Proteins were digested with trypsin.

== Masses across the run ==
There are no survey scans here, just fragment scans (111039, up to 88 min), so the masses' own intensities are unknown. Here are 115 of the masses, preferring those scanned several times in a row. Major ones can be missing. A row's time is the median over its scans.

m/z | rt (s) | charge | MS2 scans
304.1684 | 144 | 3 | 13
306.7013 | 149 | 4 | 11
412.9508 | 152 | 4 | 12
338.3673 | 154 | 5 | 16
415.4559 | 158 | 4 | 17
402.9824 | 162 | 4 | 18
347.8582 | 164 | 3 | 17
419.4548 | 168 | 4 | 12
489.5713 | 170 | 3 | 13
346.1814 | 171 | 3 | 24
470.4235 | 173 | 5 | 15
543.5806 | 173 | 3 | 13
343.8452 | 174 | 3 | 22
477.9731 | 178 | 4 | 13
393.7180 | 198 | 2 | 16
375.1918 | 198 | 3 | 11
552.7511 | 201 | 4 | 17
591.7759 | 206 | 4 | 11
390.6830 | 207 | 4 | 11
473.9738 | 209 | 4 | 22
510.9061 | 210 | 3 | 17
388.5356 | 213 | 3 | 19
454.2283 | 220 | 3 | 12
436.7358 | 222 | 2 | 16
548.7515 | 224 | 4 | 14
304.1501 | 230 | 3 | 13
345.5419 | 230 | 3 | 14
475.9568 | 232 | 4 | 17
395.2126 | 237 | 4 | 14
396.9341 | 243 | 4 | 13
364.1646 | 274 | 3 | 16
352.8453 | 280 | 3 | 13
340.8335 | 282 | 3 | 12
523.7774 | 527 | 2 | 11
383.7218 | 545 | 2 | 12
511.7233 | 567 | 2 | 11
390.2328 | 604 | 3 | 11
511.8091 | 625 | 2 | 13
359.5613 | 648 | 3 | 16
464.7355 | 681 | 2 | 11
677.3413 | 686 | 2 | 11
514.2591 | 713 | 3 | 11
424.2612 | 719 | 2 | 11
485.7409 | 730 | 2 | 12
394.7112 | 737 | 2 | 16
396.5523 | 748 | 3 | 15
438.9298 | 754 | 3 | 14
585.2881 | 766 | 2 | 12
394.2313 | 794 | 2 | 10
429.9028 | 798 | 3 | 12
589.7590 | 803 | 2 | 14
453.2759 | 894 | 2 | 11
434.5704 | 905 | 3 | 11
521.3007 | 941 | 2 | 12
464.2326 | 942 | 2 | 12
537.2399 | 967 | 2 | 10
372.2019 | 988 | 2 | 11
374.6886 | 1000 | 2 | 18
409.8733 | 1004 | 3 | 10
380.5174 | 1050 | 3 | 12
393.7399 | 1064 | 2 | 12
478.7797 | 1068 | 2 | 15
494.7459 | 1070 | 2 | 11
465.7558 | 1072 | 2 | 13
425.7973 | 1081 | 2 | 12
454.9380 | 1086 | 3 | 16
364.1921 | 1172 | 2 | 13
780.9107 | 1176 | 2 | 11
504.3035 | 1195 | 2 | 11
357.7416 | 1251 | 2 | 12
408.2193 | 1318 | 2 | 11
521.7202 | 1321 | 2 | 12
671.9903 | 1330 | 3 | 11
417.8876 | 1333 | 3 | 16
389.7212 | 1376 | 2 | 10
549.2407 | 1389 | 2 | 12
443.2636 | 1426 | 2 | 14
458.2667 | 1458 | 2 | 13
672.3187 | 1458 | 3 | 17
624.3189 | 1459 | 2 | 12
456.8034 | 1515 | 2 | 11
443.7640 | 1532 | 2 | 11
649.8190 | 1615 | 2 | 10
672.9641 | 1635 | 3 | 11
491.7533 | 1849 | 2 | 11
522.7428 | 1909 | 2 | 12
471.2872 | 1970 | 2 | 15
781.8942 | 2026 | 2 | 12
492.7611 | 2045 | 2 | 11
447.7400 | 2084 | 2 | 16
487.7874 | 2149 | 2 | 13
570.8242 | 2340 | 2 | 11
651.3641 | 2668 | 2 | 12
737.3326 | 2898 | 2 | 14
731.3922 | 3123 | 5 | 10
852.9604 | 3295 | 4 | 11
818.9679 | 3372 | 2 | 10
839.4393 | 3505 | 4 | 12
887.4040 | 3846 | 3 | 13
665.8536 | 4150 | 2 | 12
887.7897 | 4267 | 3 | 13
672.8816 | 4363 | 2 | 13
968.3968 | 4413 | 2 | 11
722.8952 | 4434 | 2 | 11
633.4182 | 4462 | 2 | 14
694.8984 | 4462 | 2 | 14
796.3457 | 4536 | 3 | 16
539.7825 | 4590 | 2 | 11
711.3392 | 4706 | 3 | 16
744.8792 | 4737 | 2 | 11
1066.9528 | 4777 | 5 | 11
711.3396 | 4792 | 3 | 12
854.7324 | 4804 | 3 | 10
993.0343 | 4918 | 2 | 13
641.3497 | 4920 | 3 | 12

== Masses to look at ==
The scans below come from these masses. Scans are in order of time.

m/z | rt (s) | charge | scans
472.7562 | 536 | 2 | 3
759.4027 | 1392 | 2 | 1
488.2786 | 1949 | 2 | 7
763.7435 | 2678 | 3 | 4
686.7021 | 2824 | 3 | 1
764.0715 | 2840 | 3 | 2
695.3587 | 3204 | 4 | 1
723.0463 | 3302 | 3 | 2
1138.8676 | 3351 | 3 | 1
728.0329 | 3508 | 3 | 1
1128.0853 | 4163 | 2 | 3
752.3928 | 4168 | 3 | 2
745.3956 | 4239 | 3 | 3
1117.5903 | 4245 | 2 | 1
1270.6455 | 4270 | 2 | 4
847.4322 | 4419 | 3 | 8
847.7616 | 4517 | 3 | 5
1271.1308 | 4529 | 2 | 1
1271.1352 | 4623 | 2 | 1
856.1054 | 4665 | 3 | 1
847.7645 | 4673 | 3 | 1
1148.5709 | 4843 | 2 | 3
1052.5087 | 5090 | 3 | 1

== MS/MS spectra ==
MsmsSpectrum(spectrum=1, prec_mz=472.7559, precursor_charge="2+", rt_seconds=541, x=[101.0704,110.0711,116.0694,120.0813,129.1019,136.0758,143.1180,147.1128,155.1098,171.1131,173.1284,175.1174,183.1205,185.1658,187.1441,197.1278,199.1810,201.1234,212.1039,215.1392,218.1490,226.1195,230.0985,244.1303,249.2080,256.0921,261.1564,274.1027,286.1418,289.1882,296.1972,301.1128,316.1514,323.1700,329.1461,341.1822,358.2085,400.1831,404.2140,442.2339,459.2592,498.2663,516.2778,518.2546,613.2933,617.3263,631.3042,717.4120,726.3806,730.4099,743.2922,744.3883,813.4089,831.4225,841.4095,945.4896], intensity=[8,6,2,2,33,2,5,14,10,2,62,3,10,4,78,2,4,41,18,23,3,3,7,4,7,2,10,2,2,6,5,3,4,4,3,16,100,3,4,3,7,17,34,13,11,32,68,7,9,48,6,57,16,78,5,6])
Call: LSLDGTPNK
Estimated confidence: almost certain, 99%
What each peak is: 129.10 is y1-H2O, 147.11 is y1, 173.13 is a2, 201.12 is b2, 212.10 is int PN, 244.13 is y2-NH3, 256.09 is int DGT-H2O, 261.16 is y2, 274.10 is int DGT, 286.14 is int LDG, 296.20 is b3-H2O, 316.15 is int SLD, 341.18 is y3-NH3, 358.21 is y3, 442.23 is y4-NH3, 459.26 is y4, 498.27 is y5-H2O, 516.28 is y5, 613.29 is y6-H2O, 631.30 is y6, 726.38 is y7-H2O, 744.39 is y7, 813.41 is y8-H2O, 831.42 is y8

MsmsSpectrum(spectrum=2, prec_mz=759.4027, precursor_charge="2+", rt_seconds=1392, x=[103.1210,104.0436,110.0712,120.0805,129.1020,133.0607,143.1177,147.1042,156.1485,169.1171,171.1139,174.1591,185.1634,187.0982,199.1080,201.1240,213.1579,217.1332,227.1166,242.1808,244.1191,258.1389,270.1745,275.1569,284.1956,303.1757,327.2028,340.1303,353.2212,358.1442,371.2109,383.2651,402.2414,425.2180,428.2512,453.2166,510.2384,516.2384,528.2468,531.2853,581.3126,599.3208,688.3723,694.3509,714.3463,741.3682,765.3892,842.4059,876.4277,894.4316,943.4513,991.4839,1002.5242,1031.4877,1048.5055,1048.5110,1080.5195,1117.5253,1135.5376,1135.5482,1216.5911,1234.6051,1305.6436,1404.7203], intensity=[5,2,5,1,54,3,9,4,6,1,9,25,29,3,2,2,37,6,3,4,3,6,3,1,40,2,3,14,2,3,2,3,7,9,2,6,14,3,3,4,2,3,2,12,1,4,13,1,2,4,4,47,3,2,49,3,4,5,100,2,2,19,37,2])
Call: IVAVSGPEAYEVQR
Estimated confidence: almost certain, 99%
What each peak is: 143.12 is int VA-CO, 171.11 is int VA, 185.16 is a2, 213.16 is b2, 284.20 is b3, 303.18 is y2, 383.27 is b4, 402.24 is y3, 516.24 is y9-NH3++, 531.29 is y4, 694.35 is y5, 765.39 is y6, 876.43 is y7-H2O, 894.43 is y7, 991.48 is y8, 1031.49 is y9-NH3, 1048.51 is y9, 1117.53 is y10-H2O, 1135.54 is y10, 1216.59 is y11-H2O, 1234.61 is y11, 1305.64 is y12, 1404.72 is y13

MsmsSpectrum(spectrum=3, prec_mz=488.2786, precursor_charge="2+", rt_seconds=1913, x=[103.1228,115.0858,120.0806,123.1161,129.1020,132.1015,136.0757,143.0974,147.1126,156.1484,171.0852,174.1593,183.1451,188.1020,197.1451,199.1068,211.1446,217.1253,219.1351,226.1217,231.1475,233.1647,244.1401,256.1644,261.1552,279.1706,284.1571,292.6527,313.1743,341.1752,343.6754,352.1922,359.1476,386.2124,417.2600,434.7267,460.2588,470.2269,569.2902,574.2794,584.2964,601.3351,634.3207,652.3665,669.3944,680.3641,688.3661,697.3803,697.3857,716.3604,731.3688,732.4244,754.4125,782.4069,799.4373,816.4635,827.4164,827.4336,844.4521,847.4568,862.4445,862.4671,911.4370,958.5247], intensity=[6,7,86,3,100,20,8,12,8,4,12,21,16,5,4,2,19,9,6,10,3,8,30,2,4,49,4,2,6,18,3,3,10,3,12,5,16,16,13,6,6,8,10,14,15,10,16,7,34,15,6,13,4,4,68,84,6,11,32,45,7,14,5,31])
Call: KDDKPLFL
Estimated confidence: almost certain, 98%
What each peak is: 120.08 is immonium F, 132.10 is y1, 226.12 is b2-H2O, 279.17 is y2, 292.65 is b5++, 470.23 is b4-NH3, 584.30 is b5, 669.39 is a6, 680.36 is b6-NH3, 697.39 is b6, 732.42 is y6, 816.46 is a7, 827.43 is b7-NH3, 844.45 is b7, 847.46 is y7

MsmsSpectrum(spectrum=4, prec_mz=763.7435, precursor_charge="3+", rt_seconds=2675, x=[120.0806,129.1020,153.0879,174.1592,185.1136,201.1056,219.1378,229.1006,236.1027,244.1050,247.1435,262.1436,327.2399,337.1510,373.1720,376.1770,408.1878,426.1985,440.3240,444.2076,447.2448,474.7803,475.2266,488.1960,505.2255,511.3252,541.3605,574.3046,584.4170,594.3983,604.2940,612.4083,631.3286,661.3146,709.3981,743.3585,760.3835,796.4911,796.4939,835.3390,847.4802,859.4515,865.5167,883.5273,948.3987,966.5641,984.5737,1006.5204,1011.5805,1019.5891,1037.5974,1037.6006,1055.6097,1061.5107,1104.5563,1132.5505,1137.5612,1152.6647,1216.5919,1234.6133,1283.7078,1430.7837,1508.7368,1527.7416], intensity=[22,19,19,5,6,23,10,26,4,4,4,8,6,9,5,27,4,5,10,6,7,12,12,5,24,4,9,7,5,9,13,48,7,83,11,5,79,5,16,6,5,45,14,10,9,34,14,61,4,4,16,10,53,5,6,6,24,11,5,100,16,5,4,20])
Call: KVVITAPSSTAPMFVVGVNEDK
Estimated confidence: almost certain, 99%
What each peak is: 120.08 is immonium F, 129.10 is y1-H2O, 201.11 is int PM-CO, 229.10 is int PM, 247.14 is int FV, 327.24 is b3, 373.17 is y3-H2O, 440.32 is b4, 444.21 is int PSSTA, 488.20 is y4-NH3, 505.23 is y4, 574.30 is int PMFVV, 584.42 is a6, 594.40 is b6-H2O, 604.29 is y5, 612.41 is b6, 631.33 is int PMFVVG, 661.31 is y6, 743.36 is y7-NH3, 760.38 is y7, 796.49 is b8, 859.45 is y8, 865.52 is b9-H2O, 883.53 is b9, 966.56 is b10-H2O, 984.57 is b10, 1006.52 is y9, 1037.60 is b11-H2O, 1055.61 is b11, 1137.56 is y10, 1152.66 is b12, 1234.61 is y11, 1283.71 is b13, 1430.78 is b14

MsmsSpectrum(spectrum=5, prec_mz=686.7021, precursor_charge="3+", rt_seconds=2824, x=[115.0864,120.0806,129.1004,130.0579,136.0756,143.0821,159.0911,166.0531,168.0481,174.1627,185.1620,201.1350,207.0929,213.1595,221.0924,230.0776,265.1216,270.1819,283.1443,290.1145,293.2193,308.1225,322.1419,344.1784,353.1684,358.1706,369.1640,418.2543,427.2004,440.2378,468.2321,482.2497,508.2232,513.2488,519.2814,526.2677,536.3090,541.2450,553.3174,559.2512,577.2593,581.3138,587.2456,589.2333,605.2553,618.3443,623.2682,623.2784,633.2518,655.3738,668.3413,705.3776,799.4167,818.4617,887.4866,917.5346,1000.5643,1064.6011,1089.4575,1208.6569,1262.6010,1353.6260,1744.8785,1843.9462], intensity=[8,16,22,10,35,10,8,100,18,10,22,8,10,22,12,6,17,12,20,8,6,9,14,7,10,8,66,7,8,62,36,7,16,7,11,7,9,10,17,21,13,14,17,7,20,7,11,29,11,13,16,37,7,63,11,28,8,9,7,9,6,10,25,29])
Call: VLVFQERDPATLPWGAEK selected as M+2
Estimated confidence: less likely, 30%
Alternatives: anything else - more likely than not, 70%
What each peak is: 120.08 is immonium F, 159.09 is immonium W, 213.16 is b2, 344.18 is y6++, 799.42 is y14++, 1744.88 is y15, 1843.95 is y16

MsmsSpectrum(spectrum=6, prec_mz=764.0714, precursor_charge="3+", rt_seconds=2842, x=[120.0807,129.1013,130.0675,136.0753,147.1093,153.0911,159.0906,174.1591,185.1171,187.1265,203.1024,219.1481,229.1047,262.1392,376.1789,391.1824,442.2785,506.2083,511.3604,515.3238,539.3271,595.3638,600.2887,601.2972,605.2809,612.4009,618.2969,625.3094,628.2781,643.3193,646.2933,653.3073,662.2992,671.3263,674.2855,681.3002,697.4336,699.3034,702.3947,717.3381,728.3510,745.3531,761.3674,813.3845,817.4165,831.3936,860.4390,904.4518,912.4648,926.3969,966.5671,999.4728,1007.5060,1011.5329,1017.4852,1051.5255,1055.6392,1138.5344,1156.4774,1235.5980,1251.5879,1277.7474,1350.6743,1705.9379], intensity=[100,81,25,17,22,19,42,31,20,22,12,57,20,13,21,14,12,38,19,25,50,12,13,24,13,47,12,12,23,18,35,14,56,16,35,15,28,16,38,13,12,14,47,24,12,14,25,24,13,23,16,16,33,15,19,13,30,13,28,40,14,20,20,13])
Against scan 4, this peptide measures about 0.98 Da heavier. Shared peaks include that scan's b6. Shifted by that mass: that scan's y4 to 506.21, y5 to 605.28, y6 to 662.30, y7 to 761.37, y8 to 860.44.
Call: KVVITAPSSTAPMFVVGVN[Deamidated]EDK
Estimated confidence: almost certain, 98%
What each peak is: 120.08 is immonium F, 129.10 is y1-H2O, 262.14 is y2, 391.18 is y3, 506.21 is y4, 605.28 is y5, 612.40 is b6, 618.30 is y11++, 662.30 is y6, 761.37 is y7, 831.39 is y16-NH3++, 860.44 is y8, 966.57 is b10-H2O, 1007.51 is y9, 1138.53 is y10, 1235.60 is y11

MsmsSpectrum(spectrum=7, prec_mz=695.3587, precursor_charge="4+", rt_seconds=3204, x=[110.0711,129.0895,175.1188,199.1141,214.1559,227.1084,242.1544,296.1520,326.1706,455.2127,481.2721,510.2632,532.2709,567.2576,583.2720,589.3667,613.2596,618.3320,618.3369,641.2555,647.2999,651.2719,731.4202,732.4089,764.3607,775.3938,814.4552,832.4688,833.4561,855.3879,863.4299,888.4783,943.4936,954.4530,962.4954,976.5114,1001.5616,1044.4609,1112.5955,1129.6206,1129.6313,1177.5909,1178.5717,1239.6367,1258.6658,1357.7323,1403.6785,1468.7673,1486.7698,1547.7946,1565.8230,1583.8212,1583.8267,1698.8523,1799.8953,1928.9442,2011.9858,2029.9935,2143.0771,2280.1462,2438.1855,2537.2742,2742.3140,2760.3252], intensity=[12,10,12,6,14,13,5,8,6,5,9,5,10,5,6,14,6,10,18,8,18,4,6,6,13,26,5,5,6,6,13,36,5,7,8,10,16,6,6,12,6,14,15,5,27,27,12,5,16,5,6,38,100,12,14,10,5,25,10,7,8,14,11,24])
Call: QLVSAHLTETDPEVEQIIKDEIDR
Estimated confidence: almost certain, 99%
What each peak is: 110.07 is immonium H, 175.12 is y1, 214.16 is a2, 326.17 is int PEV, 455.21 is int PEVE, 481.27 is b5-H2O, 532.27 is y4, 583.27 is int PEVEQ, 618.34 is b6-H2O, 647.30 is y5, 731.42 is b7-H2O, 732.41 is b7-NH3, 775.39 is y6, 832.47 is b8-H2O, 833.46 is b8-NH3, 888.48 is y7, 962.50 is b9-NH3, 1001.56 is y8, 1112.60 is y9-NH3, 1129.62 is y9, 1177.59 is b11-H2O, 1178.57 is b11-NH3, 1258.67 is y10, 1357.73 is y11, 1403.68 is b13-H2O, 1468.77 is y12-H2O, 1486.77 is y12, 1565.82 is y13-H2O, 1583.83 is y13, 1698.85 is y14, 1799.90 is y15, 1928.94 is y16, 2011.99 is y17-H2O, 2029.99 is y17, 2143.08 is y18, 2280.15 is y19, 2438.19 is y21, 2537.27 is y22
Likely also present: EGDILVLMESER, 2+, precursor 695.85. Ions: 651.27 is y5, 764.36 is y6, 863.43 is y7, 976.51 is y8

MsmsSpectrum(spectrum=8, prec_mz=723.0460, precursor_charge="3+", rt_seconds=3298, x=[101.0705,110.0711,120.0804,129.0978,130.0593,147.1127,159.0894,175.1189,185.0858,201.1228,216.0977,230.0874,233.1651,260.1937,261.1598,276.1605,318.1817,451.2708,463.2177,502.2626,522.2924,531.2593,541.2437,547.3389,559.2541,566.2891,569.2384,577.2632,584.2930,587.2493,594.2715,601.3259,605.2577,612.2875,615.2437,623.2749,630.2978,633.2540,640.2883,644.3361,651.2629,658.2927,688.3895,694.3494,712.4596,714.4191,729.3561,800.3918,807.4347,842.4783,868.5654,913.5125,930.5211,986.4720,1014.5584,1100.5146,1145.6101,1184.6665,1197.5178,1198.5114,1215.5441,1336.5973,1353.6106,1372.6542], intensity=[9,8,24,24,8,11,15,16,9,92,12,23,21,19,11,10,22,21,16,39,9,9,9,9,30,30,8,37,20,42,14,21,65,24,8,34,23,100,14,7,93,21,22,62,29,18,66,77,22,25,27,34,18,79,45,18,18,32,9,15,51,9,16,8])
Call: HAIETAAISQSQEIAEDLLK
Estimated confidence: highly likely, 90%
What each peak is: 101.07 is immonium Q, 110.07 is immonium H, 147.11 is y1, 260.19 is y2, 688.39 is y6, 694.35 is b7, 807.43 is b8, 930.52 is y8, 1145.61 is y10
Likely also present: FLGLTAQLVPETR, 2+, precursor 722.91. Ions: 175.12 is y1, 261.16 is b2, 318.18 is b3, 502.26 is y4, 601.33 is y5, 714.42 is y6, 842.48 is y7, 913.51 is y8, 1014.56 is y9, 1184.67 is y11

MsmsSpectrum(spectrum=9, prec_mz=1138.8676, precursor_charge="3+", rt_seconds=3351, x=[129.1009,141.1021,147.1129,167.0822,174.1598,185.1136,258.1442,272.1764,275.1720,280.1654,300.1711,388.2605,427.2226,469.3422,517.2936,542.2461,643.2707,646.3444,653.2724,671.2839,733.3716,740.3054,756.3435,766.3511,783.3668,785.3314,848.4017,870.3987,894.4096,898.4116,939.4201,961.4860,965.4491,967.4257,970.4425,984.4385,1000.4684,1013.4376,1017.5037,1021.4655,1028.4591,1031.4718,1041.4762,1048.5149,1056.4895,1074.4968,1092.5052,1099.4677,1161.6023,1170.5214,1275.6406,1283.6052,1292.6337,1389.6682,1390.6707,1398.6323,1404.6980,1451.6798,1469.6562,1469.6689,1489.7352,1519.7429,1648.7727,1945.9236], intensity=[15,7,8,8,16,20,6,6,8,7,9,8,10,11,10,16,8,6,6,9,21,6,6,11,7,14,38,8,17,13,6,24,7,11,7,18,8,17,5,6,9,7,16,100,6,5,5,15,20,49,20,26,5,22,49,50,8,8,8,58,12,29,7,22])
Call: LWAEEHQFEIDAPSLEDENISIDSEELQK
Estimated confidence: almost certain, 99%
What each peak is: 129.10 is y1-H2O, 147.11 is y1, 258.14 is y2-NH3, 272.18 is a2, 275.17 is y2, 300.17 is b2, 388.26 is y3, 517.29 is y4, 542.25 is int PSLED, 646.34 is y5, 671.28 is int PSLEDE, 733.37 is y6, 766.35 is b6, 848.40 is y7, 894.41 is b7, 961.49 is y8, 1000.47 is y18-NH3++, 1041.48 is b8, 1048.51 is y9, 1161.60 is y10, 1170.52 is b9, 1275.64 is y11, 1283.61 is b10, 1398.63 is b11, 1404.70 is y12, 1469.67 is b12, 1945.92 is y17

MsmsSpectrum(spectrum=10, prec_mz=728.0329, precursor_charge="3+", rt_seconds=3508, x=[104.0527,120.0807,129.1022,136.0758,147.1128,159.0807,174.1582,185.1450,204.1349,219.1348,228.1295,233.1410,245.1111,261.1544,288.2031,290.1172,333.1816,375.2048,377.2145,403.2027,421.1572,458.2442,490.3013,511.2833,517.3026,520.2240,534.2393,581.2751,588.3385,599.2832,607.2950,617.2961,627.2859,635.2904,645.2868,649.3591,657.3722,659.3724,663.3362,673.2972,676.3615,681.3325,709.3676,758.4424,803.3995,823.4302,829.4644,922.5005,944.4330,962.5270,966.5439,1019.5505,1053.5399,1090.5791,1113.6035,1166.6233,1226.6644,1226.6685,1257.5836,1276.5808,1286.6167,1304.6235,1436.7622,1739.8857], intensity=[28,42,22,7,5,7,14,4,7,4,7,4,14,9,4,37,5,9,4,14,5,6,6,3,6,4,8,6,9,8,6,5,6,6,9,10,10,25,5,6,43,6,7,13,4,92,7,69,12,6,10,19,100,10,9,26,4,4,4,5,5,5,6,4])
Call: IKDTN[Deamidated]GAGDAFAGGFVAALAEGK selected as M+1
Estimated confidence: highly likely, 90%
What each peak is: 120.08 is immonium F, 129.10 is y1-H2O, 147.11 is y1, 204.13 is y2, 333.18 is y3, 517.30 is y5, 588.34 is y6, 659.37 is y7, 758.44 is y8, 944.43 is b10, 962.53 is y10, 1019.55 is y11, 1090.58 is y12, 1276.58 is b14

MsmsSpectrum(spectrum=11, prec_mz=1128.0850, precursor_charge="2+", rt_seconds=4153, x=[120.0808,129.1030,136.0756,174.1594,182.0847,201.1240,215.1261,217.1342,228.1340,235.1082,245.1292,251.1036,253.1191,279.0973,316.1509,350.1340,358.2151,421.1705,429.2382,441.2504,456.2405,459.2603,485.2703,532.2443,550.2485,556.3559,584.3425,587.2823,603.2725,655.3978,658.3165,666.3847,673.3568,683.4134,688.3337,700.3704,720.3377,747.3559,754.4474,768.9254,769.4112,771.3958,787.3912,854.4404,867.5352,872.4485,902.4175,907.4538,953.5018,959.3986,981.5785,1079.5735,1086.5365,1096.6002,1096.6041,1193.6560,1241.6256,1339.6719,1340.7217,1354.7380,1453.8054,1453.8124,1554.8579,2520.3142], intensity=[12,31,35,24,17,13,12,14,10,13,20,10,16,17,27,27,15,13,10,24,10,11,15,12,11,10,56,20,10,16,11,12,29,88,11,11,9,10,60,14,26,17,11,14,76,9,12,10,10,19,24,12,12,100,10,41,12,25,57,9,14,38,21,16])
Call: KNIEVVAINDPFITVDYAAY
Estimated confidence: almost certain, 99%
What each peak is: 120.08 is immonium F, 136.08 is immonium Y, 182.08 is y1, 201.12 is int TV, 217.13 is int PF-CO, 228.13 is int NI, 235.11 is y2-H2O, 245.13 is int PF, 251.10 is int DY-CO, 253.12 is y2, 279.10 is int DY, 316.15 is int TVD, 350.13 is int DYA, 358.22 is int PFI, 421.17 is int DYAA, 429.24 is int ITVD, 459.26 is int PFIT, 485.27 is b4, 584.34 is b5, 666.38 is b6-NH3, 673.36 is int PFITVD, 683.41 is b6, 754.45 is b7, 768.93 is b14-H2O++, 769.41 is b14-NH3++, 867.54 is b8, 981.58 is b9, 1079.57 is b10-NH3, 1096.60 is b10, 1193.66 is b11, 1340.72 is b12, 1453.81 is b13, 1554.86 is b14

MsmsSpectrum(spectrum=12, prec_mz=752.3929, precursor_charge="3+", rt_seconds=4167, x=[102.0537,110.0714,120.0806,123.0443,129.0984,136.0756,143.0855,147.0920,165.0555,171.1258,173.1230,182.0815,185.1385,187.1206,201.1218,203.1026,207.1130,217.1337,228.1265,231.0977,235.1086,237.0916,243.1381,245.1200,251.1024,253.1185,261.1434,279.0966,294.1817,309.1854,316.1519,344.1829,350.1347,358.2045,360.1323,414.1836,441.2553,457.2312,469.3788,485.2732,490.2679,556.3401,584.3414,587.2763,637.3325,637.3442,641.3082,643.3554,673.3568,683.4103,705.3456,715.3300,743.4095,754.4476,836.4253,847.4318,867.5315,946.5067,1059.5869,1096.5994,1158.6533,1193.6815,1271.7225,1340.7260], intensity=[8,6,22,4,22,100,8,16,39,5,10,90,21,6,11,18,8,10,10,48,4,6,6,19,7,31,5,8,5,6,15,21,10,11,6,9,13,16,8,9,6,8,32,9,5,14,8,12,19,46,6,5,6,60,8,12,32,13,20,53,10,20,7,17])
The same neutral mass as scan 11, at another charge and at about the same time. The peaks in common include that scan's b5, b6, b7, b8, b10, b12, y1 and y2.
Call: KNIEVVAINDPFITVDYAAY
Estimated confidence: highly likely, 90%
What each peak is: 102.05 is immonium E, 120.08 is immonium F, 136.08 is immonium Y, 182.08 is y1, 201.12 is int TV, 235.11 is y2-H2O, 243.14 is b4++, 251.10 is int DY-CO, 253.12 is y2, 279.10 is int DY, 316.15 is int TVD, 350.13 is int DYA, 485.27 is b4, 584.34 is b5, 673.36 is int PFITVD, 683.41 is b6, 754.45 is b7, 867.53 is b8, 1096.60 is b10, 1340.73 is b12

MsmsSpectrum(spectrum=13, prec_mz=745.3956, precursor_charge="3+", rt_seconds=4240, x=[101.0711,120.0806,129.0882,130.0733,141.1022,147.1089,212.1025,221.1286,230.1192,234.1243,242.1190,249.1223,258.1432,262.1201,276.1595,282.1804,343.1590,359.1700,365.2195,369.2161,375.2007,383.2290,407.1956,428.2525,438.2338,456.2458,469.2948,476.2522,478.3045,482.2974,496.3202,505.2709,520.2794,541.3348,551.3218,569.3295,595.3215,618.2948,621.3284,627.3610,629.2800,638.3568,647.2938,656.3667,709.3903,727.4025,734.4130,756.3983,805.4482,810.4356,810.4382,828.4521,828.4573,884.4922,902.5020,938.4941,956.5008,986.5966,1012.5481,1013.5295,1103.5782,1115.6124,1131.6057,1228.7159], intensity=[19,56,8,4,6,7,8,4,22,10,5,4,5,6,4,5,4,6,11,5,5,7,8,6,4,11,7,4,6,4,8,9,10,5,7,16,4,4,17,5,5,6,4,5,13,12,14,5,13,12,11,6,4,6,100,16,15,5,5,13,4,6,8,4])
Call: SPTGLLSATQFTQPALTLMEK
Estimated confidence: almost certain, 99%
What each peak is: 101.07 is immonium Q, 120.08 is immonium F, 221.13 is int FT-CO, 249.12 is int FT, 258.14 is a3, 276.16 is y2, 282.18 is int PAL, 343.16 is b4, 369.22 is int PTGL, 383.23 is int PALT, 407.20 is y3, 428.25 is a5, 438.23 is b5-H2O, 456.25 is b5, 482.30 is int PTGLL, 520.28 is y4, 541.33 is a6, 551.32 is b6-H2O, 569.33 is b6, 621.33 is y5, 638.36 is b7-H2O, 656.37 is b7, 709.39 is b8-H2O, 727.40 is b8, 734.41 is y6, 805.45 is y7, 810.44 is b9-H2O, 828.45 is b9, 884.49 is y8-H2O, 902.50 is y8, 938.49 is b10-H2O, 956.50 is b10, 1012.55 is y9-H2O, 1013.53 is y9-NH3, 1103.58 is b11, 1131.61 is y10

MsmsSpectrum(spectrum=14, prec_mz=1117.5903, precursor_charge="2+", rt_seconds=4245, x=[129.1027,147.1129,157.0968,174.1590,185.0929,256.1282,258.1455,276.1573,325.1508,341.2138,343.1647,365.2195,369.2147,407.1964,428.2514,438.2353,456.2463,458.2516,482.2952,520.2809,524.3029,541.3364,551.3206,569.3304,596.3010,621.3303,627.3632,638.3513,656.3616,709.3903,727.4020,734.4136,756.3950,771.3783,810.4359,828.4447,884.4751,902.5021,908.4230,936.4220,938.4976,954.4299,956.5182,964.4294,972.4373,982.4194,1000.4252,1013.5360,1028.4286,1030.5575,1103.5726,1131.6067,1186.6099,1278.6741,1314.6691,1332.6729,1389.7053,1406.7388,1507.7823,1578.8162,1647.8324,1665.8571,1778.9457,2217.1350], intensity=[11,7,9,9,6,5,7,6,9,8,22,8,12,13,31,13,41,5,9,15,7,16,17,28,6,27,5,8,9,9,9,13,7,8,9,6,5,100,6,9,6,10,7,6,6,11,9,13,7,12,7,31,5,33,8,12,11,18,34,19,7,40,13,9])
The same neutral mass as scan 13, in a different charge state and at about the same time. Shared peaks include scan 13's b11, y2, y3, y4, y5, y6, y8 and y10.
Call: SPTGLLSATQFTQPALTLMEK
Estimated confidence: almost certain, 99%
What each peak is: 129.10 is y1-H2O, 147.11 is y1, 157.10 is a2, 185.09 is b2, 256.13 is int PTG, 258.15 is a3, 276.16 is y2, 325.15 is b4-H2O, 343.16 is b4, 369.21 is int PTGL, 407.20 is y3, 428.25 is a5, 438.24 is b5-H2O, 456.25 is b5, 482.30 is int PTGLL, 520.28 is y4, 541.34 is a6, 551.32 is b6-H2O, 569.33 is b6, 621.33 is y5, 638.35 is b7-H2O, 656.36 is b7, 709.39 is b8-H2O, 727.40 is b8, 734.41 is y6, 810.44 is b9-H2O, 828.44 is b9, 902.50 is y8, 938.50 is b10-H2O, 956.52 is b10, 1013.54 is y9-NH3, 1030.56 is y9, 1103.57 is b11, 1131.61 is y10, 1186.61 is b12-H2O, 1278.67 is y11, 1314.67 is b13-H2O, 1332.67 is b13, 1389.71 is y12-NH3, 1406.74 is y12, 1507.78 is y13, 1578.82 is y14, 1647.83 is y15-H2O, 1665.86 is y15, 1778.95 is y16

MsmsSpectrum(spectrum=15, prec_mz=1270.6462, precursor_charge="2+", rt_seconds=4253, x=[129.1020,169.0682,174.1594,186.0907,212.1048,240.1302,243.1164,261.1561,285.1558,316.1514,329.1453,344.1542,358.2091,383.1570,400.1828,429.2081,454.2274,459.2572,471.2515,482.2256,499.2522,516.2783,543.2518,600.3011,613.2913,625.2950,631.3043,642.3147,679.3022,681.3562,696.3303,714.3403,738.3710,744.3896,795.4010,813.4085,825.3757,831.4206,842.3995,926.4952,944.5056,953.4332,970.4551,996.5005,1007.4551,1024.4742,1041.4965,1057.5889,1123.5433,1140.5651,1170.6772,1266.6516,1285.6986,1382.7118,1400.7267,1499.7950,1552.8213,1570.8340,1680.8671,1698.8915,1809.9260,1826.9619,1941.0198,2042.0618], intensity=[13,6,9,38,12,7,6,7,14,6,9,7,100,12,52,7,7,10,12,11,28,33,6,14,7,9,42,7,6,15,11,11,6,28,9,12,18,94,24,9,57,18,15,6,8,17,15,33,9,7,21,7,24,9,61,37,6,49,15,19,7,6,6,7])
Relative to scan 1, the neutral mass is about 1595.78 Da heavier. Shared peaks include that scan's y2, y3, y4, y5, y6, y7 and y8.
Call: ANVDVTNQQAVDDLLLSLDGTPNK
Estimated confidence: almost certain, 99%
What each peak is: 129.10 is y1-H2O, 212.10 is int PN, 261.16 is y2, 285.16 is b3, 316.15 is int DVT, 329.15 is int NVD, 344.15 is int TNQ, 358.21 is y3, 383.16 is b4-NH3, 400.18 is b4, 459.26 is y4, 482.23 is b5-NH3, 499.25 is b5, 516.28 is y5, 600.30 is b6, 613.29 is y6-H2O, 631.30 is y6, 696.33 is b7-H2O, 714.34 is b7, 744.39 is y7, 813.41 is y8-H2O, 825.38 is b8-NH3, 831.42 is y8, 842.40 is b8, 926.50 is y9-H2O, 944.51 is y9, 953.43 is b9-NH3, 970.46 is b9, 1024.47 is b10-NH3, 1041.50 is b10, 1057.59 is y10, 1123.54 is b11-NH3, 1140.57 is b11, 1170.68 is y11, 1285.70 is y12, 1382.71 is y13-H2O, 1400.73 is y13, 1499.80 is y14, 1552.82 is y15-H2O, 1570.83 is y15, 1680.87 is y16-H2O, 1698.89 is y16, 1809.93 is y17-NH3, 1826.96 is y17

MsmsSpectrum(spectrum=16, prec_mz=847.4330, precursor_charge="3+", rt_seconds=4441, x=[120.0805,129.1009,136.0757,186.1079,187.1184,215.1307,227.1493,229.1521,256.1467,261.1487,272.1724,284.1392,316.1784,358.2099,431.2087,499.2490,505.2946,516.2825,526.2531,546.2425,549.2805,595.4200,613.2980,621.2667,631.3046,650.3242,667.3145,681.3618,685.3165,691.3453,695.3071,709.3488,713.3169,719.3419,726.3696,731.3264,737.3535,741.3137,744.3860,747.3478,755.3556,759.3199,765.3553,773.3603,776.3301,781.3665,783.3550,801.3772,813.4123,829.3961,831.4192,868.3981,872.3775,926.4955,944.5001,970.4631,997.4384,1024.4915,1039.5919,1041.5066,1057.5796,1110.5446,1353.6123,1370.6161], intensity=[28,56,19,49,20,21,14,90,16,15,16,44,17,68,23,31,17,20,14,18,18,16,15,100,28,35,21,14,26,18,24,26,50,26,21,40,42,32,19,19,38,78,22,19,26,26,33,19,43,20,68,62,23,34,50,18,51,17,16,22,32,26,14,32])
The same neutral mass as scan 15, at another charge, but 3 min later. Shared peaks include that scan's b10, y3, y5, y6, y7, y8, y9 and y10.
Call: ANVDVTNQQAVDDLLLSLDGTPNK
Estimated confidence: highly likely, 90%
What each peak is: 129.10 is y1-H2O, 358.21 is y3, 499.25 is b5, 516.28 is y5, 613.30 is y6-H2O, 631.30 is y6, 726.37 is y7-H2O, 744.39 is y7, 813.41 is y8-H2O, 831.42 is y8, 926.50 is y9-H2O, 944.50 is y9, 970.46 is b9, 1039.59 is y10-H2O, 1041.51 is b10, 1057.58 is y10, 1353.61 is b13-NH3, 1370.62 is b13

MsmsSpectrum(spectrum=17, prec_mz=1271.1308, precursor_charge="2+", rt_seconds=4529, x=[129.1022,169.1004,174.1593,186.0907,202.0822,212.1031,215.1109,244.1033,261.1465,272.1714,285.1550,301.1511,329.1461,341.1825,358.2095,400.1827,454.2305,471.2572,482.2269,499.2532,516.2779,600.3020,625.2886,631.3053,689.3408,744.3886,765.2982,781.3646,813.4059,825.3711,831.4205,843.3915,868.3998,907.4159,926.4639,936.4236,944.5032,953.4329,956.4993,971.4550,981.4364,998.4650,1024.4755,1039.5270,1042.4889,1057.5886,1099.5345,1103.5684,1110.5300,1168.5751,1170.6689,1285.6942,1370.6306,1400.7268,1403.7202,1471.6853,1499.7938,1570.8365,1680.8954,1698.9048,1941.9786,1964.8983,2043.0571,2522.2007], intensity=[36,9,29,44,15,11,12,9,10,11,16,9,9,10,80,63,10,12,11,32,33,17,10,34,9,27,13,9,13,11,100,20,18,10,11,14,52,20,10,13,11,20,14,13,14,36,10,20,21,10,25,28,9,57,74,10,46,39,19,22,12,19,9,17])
Relative to scan 15, this peptide measures about 0.97 Da heavier. The peaks in common include scan 15's y9, y10, y11, y12, y13, y14, y15 and y16. Shifted by that mass: that scan's b10 to 1042.49.
Call: ANVDVTN[Deamidated]QQAVDDLLLSLDGTPNK
Estimated confidence: more likely than not, 75%
Alternatives: ANVDVTNQ[Deamidated]QAVDDLLLSLDGTPNK - less likely, 25%
What each peak is (first sequence): 129.10 is y1-H2O, 186.09 is b2, 212.10 is int PN, 285.16 is b3, 329.15 is int NVD, 341.18 is y3-NH3, 358.21 is y3, 400.18 is b4, 471.26 is a5, 482.23 is b5-NH3, 499.25 is b5, 516.28 is y5, 600.30 is b6, 631.31 is y6, 744.39 is y7, 813.41 is y8-H2O, 825.37 is b8-H2O, 831.42 is y8, 843.39 is b8, 944.50 is y9, 953.43 is b9-H2O, 971.46 is b9, 1024.48 is b10-H2O, 1042.49 is b10, 1057.59 is y10, 1170.67 is y11, 1285.69 is y12, 1400.73 is y13, 1499.79 is y14, 1570.84 is y15, 1680.90 is y16-H2O, 1698.90 is y16, 1941.98 is y18, 2043.06 is y19

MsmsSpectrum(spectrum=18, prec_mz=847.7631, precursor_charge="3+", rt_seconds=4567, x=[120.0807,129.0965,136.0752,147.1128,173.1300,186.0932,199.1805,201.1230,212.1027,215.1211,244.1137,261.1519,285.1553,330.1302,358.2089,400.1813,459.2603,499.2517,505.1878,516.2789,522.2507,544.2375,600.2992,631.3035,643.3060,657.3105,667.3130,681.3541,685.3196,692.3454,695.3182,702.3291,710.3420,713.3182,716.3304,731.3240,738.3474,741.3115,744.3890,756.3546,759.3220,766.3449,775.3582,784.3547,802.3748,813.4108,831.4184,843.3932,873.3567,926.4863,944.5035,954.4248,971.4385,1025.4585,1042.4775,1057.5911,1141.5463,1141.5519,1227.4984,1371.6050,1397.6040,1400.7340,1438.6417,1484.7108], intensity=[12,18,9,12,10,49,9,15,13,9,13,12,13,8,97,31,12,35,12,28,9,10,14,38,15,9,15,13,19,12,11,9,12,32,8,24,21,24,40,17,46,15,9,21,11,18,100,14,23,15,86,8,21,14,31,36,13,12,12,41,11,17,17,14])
Relative to scan 15, this peptide measures about 0.99 Da heavier. The peaks in common include that scan's y4, y5, y6, y7, y8, y9, y10 and y13. Shifted by that mass: scan 15's b8 to 843.39, b9 to 971.44, b10 to 1042.48, b11 to 1141.55.
Call: ANVDVTN[Deamidated]QQAVDDLLLSLDGTPNK
Estimated confidence: more likely than not, 75%
Alternatives: ANVDVTNQ[Deamidated]QAVDDLLLSLDGTPNK - less likely, 20%
What each peak is (first sequence): 147.11 is y1, 173.13 is int VT-CO, 201.12 is int VT, 212.10 is int PN, 261.15 is y2, 285.16 is b3, 330.13 is int VDD, 358.21 is y3, 400.18 is b4, 459.26 is y4, 499.25 is b5, 516.28 is y5, 600.30 is b6, 631.30 is y6, 692.35 is y13-NH3++, 744.39 is y7, 813.41 is y8-H2O, 831.42 is y8, 843.39 is b8, 926.49 is y9-H2O, 944.50 is y9, 954.42 is b9-NH3, 971.44 is b9, 1025.46 is b10-NH3, 1042.48 is b10, 1057.59 is y10, 1141.55 is b11, 1371.61 is b13, 1400.73 is y13

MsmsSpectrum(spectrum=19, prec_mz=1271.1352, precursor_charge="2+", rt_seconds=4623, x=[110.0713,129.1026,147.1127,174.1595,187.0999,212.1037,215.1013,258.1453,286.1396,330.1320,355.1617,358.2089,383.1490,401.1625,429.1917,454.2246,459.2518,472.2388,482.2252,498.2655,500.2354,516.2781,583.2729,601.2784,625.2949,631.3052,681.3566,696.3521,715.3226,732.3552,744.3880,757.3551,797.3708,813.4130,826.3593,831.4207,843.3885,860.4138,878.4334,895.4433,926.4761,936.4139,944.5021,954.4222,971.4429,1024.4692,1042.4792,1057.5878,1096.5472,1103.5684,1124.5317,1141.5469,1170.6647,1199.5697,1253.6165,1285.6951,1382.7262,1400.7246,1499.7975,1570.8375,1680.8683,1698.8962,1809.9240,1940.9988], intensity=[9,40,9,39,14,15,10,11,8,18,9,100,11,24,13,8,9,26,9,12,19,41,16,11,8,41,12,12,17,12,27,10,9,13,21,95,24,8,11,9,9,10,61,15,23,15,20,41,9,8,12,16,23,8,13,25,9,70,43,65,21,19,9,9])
Against scan 15, this peptide measures about 0.98 Da heavier. The peaks in common include scan 15's y9, y10, y11, y12, y13, y14, y15 and y16. Shifted by that mass: scan 15's b3 to 286.14, b4 to 401.16, b5 to 500.24, b6 to 601.28, b7 to 715.32.
Call: AN[Deamidated]VDVTNQQAVDDLLLSLDGTPNK
Estimated confidence: almost certain, 98%
What each peak is: 129.10 is y1-H2O, 147.11 is y1, 212.10 is int PN, 215.10 is int N[Deamidated]V, 258.15 is a3, 286.14 is b3, 330.13 is int N[Deamidated]VD, 358.21 is y3, 401.16 is b4, 459.25 is y4, 472.24 is a5, 482.23 is b5-H2O, 498.27 is y5-H2O, 500.24 is b5, 516.28 is y5, 583.27 is b6-H2O, 601.28 is b6, 631.31 is y6, 715.32 is b7, 744.39 is y7, 813.41 is y8-H2O, 826.36 is b8-NH3, 831.42 is y8, 843.39 is b8, 944.50 is y9, 954.42 is b9-NH3, 971.44 is b9, 1024.47 is b10-H2O, 1042.48 is b10, 1057.59 is y10, 1124.53 is b11-NH3, 1141.55 is b11, 1170.66 is y11, 1285.70 is y12, 1382.73 is y13-H2O, 1400.72 is y13, 1499.80 is y14, 1570.84 is y15, 1680.87 is y16-H2O, 1698.90 is y16, 1809.92 is y17-NH3, 1941.00 is y18

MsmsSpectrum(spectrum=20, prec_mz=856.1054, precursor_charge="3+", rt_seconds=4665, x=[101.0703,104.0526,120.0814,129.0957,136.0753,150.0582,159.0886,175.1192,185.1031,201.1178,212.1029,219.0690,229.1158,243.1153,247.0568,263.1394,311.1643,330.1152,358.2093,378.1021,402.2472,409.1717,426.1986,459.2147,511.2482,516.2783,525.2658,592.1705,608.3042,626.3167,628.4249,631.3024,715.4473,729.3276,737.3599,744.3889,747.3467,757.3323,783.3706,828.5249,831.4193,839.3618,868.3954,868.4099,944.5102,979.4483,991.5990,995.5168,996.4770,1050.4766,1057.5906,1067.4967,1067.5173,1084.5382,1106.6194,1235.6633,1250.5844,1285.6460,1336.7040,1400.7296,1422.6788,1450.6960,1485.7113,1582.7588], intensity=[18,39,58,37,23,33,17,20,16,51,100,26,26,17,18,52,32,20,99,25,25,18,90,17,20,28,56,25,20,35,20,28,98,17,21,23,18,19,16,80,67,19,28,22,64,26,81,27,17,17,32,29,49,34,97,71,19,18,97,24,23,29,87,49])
Relative to scan 15, the neutral mass is about 26.02 Da heavier. Shared peaks include that scan's y3, y5, y6, y7, y8, y9, y10 and y13. Shifted by that mass: scan 15's b4 to 426.20, b5 to 525.27, b6 to 626.32, b8 to 868.41, b9 to 996.48.
Call: [Delta:H(2)C(2)]-ANVDVTNQQAVDDLLLSLDGTPNK
Estimated confidence: more likely than not, 70%
Alternatives: anything else - less likely, 30%
What each peak is: 101.07 is immonium Q, 212.10 is b2, 358.21 is y3, 409.17 is b4-NH3, 426.20 is b4, 516.28 is y5, 525.27 is b5, 608.30 is b6-H2O, 626.32 is b6, 631.30 is y6, 744.39 is y7, 831.42 is y8, 868.41 is b8, 944.51 is y9, 979.45 is b9-NH3, 996.48 is b9, 1050.48 is b10-NH3, 1057.59 is y10, 1067.52 is b10, 1400.73 is y13

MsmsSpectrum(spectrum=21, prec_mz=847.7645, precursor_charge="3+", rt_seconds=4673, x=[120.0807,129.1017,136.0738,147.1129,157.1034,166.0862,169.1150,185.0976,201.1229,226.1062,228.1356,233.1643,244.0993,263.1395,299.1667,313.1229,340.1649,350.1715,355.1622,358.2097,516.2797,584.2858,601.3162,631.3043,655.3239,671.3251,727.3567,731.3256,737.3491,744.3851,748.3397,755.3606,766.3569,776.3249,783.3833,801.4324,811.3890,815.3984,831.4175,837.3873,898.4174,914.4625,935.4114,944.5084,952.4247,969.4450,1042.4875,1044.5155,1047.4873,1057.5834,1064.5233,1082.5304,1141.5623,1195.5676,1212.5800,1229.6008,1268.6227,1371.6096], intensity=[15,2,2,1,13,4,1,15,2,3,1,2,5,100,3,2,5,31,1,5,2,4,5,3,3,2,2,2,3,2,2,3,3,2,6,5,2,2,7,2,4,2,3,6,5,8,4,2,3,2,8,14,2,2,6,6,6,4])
Call: AN[Deamidated]VDVTNQQAVDDLLLSLDGTPNK
Estimated confidence: less likely, 35%
Alternatives: ANVDVTN[Deamidated]QQAVDDLLLSLDGTPNK - less likely, 30%; ANVDVTNQQ[Deamidated]AVDDLLLSLDGTPNK - less likely, 10%; ANVDVTNQ[Deamidated]QAVDDLLLSLDGTPNK - less likely, 10%
What each peak is (first sequence): 129.10 is y1-H2O, 147.11 is y1, 358.21 is y3, 516.28 is y5, 631.30 is y6, 727.36 is y7-NH3, 744.39 is y7, 831.42 is y8, 944.51 is y9, 1042.49 is b10, 1057.58 is y10, 1141.56 is b11, 1371.61 is b13

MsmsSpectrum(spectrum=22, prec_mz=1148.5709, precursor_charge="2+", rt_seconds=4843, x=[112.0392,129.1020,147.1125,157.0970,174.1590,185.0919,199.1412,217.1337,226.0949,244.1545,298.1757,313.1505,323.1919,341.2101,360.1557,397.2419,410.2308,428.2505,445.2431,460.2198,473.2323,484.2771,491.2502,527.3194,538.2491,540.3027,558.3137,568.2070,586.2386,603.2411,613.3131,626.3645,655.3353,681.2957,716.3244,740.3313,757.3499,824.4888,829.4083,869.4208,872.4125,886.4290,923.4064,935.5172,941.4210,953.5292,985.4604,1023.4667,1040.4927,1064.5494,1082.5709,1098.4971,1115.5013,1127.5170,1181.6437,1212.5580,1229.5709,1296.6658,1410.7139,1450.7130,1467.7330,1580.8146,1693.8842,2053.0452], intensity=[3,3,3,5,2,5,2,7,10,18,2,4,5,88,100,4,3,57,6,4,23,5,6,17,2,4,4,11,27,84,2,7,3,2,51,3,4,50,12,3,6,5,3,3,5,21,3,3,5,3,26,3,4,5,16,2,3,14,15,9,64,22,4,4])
Call: [Acetyl]-SNPFDLLGNDVEEPTVVSPPK
Estimated confidence: almost certain, 99%
What each peak is: 129.10 is y1-H2O, 147.11 is y1, 157.10 is int SP-CO, 185.09 is int SP, 298.18 is int PTV, 313.15 is a3, 360.16 is int PFD, 397.24 is int PTVV, 428.25 is y4, 484.28 is int PTVVS, 527.32 is y5, 603.24 is b5, 716.32 is b6, 824.49 is y8, 829.41 is b7, 886.43 is b8, 935.52 is y9-H2O, 953.53 is y9, 1082.57 is y10, 1115.50 is b10, 1181.64 is y11, 1296.67 is y12, 1410.71 is y13, 1450.71 is y14-NH3, 1467.73 is y14, 1580.81 is y15, 2053.05 is y19

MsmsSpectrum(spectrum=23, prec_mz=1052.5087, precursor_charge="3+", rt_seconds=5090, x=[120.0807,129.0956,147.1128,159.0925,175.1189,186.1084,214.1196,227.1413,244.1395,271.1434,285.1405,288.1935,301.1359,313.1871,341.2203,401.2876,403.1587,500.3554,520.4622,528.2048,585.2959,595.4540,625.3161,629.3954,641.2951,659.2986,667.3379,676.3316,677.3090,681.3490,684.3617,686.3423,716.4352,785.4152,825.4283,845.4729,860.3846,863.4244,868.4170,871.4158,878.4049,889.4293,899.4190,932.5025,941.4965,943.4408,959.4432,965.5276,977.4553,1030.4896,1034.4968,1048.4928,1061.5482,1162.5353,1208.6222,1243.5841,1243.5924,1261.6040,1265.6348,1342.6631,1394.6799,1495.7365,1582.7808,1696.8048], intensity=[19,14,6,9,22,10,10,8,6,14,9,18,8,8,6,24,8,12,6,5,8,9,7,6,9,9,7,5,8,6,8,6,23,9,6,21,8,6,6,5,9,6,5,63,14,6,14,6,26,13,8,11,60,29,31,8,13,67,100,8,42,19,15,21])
Call: SGSSSASLSNVANVVVNSTEGFESESEVLLR
Estimated confidence: highly likely, 90%
What each peak is: 120.08 is immonium F, 175.12 is y1, 214.12 is int NV, 313.19 is int NVV, 401.29 is y3, 500.36 is y4, 629.40 is y5, 659.30 is b8-H2O, 677.31 is b8, 716.44 is y6, 845.47 is y7, 889.43 is y16-H2O++, 932.50 is y8, 959.44 is b11-H2O, 977.46 is b11, 1030.49 is b12-H2O, 1048.49 is b12, 1061.55 is y9, 1162.54 is b13, 1208.62 is y10, 1243.59 is b14-H2O, 1261.60 is b14, 1265.63 is y11, 1342.66 is b15-H2O, 1394.68 is y12, 1495.74 is y13, 1696.80 is y15

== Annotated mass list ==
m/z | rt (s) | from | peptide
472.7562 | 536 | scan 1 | LSLDGTPNK
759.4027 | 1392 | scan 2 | IVAVSGPEAYEVQR
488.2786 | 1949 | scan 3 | KDDKPLFL
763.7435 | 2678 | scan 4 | KVVITAPSSTAPMFVVGVNEDK
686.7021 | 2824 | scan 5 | VLVFQERDPATLPWGAEK selected as M+2 (only a guess)
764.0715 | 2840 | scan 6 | KVVITAPSSTAPMFVVGVN[Deamidated]EDK
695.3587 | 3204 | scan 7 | QLVSAHLTETDPEVEQIIKDEIDR
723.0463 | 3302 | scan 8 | HAIETAAISQSQEIAEDLLK
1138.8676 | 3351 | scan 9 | LWAEEHQFEIDAPSLEDENISIDSEELQK
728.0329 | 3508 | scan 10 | IKDTN[Deamidated]GAGDAFAGGFVAALAEGK selected as M+1
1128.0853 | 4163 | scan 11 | KNIEVVAINDPFITVDYAAY
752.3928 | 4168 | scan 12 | KNIEVVAINDPFITVDYAAY
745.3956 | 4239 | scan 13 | SPTGLLSATQFTQPALTLMEK
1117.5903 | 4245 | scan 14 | SPTGLLSATQFTQPALTLMEK
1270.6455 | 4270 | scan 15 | ANVDVTNQQAVDDLLLSLDGTPNK
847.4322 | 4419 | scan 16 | ANVDVTNQQAVDDLLLSLDGTPNK
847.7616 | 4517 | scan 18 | ANVDVTN[Deamidated]QQAVDDLLLSLDGTPNK (site uncertain)
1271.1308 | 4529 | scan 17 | ANVDVTN[Deamidated]QQAVDDLLLSLDGTPNK (site uncertain)
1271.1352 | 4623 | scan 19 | AN[Deamidated]VDVTNQQAVDDLLLSLDGTPNK
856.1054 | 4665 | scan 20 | [Delta:H(2)C(2)]-ANVDVTNQQAVDDLLLSLDGTPNK (uncertain)
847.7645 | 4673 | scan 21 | AN[Deamidated]VDVTNQQAVDDLLLSLDGTPNK (site uncertain)
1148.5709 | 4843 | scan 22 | [Acetyl]-SNPFDLLGNDVEEPTVVSPPK
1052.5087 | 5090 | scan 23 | SGSSSASLSNVANVVVNSTEGFESESEVLLR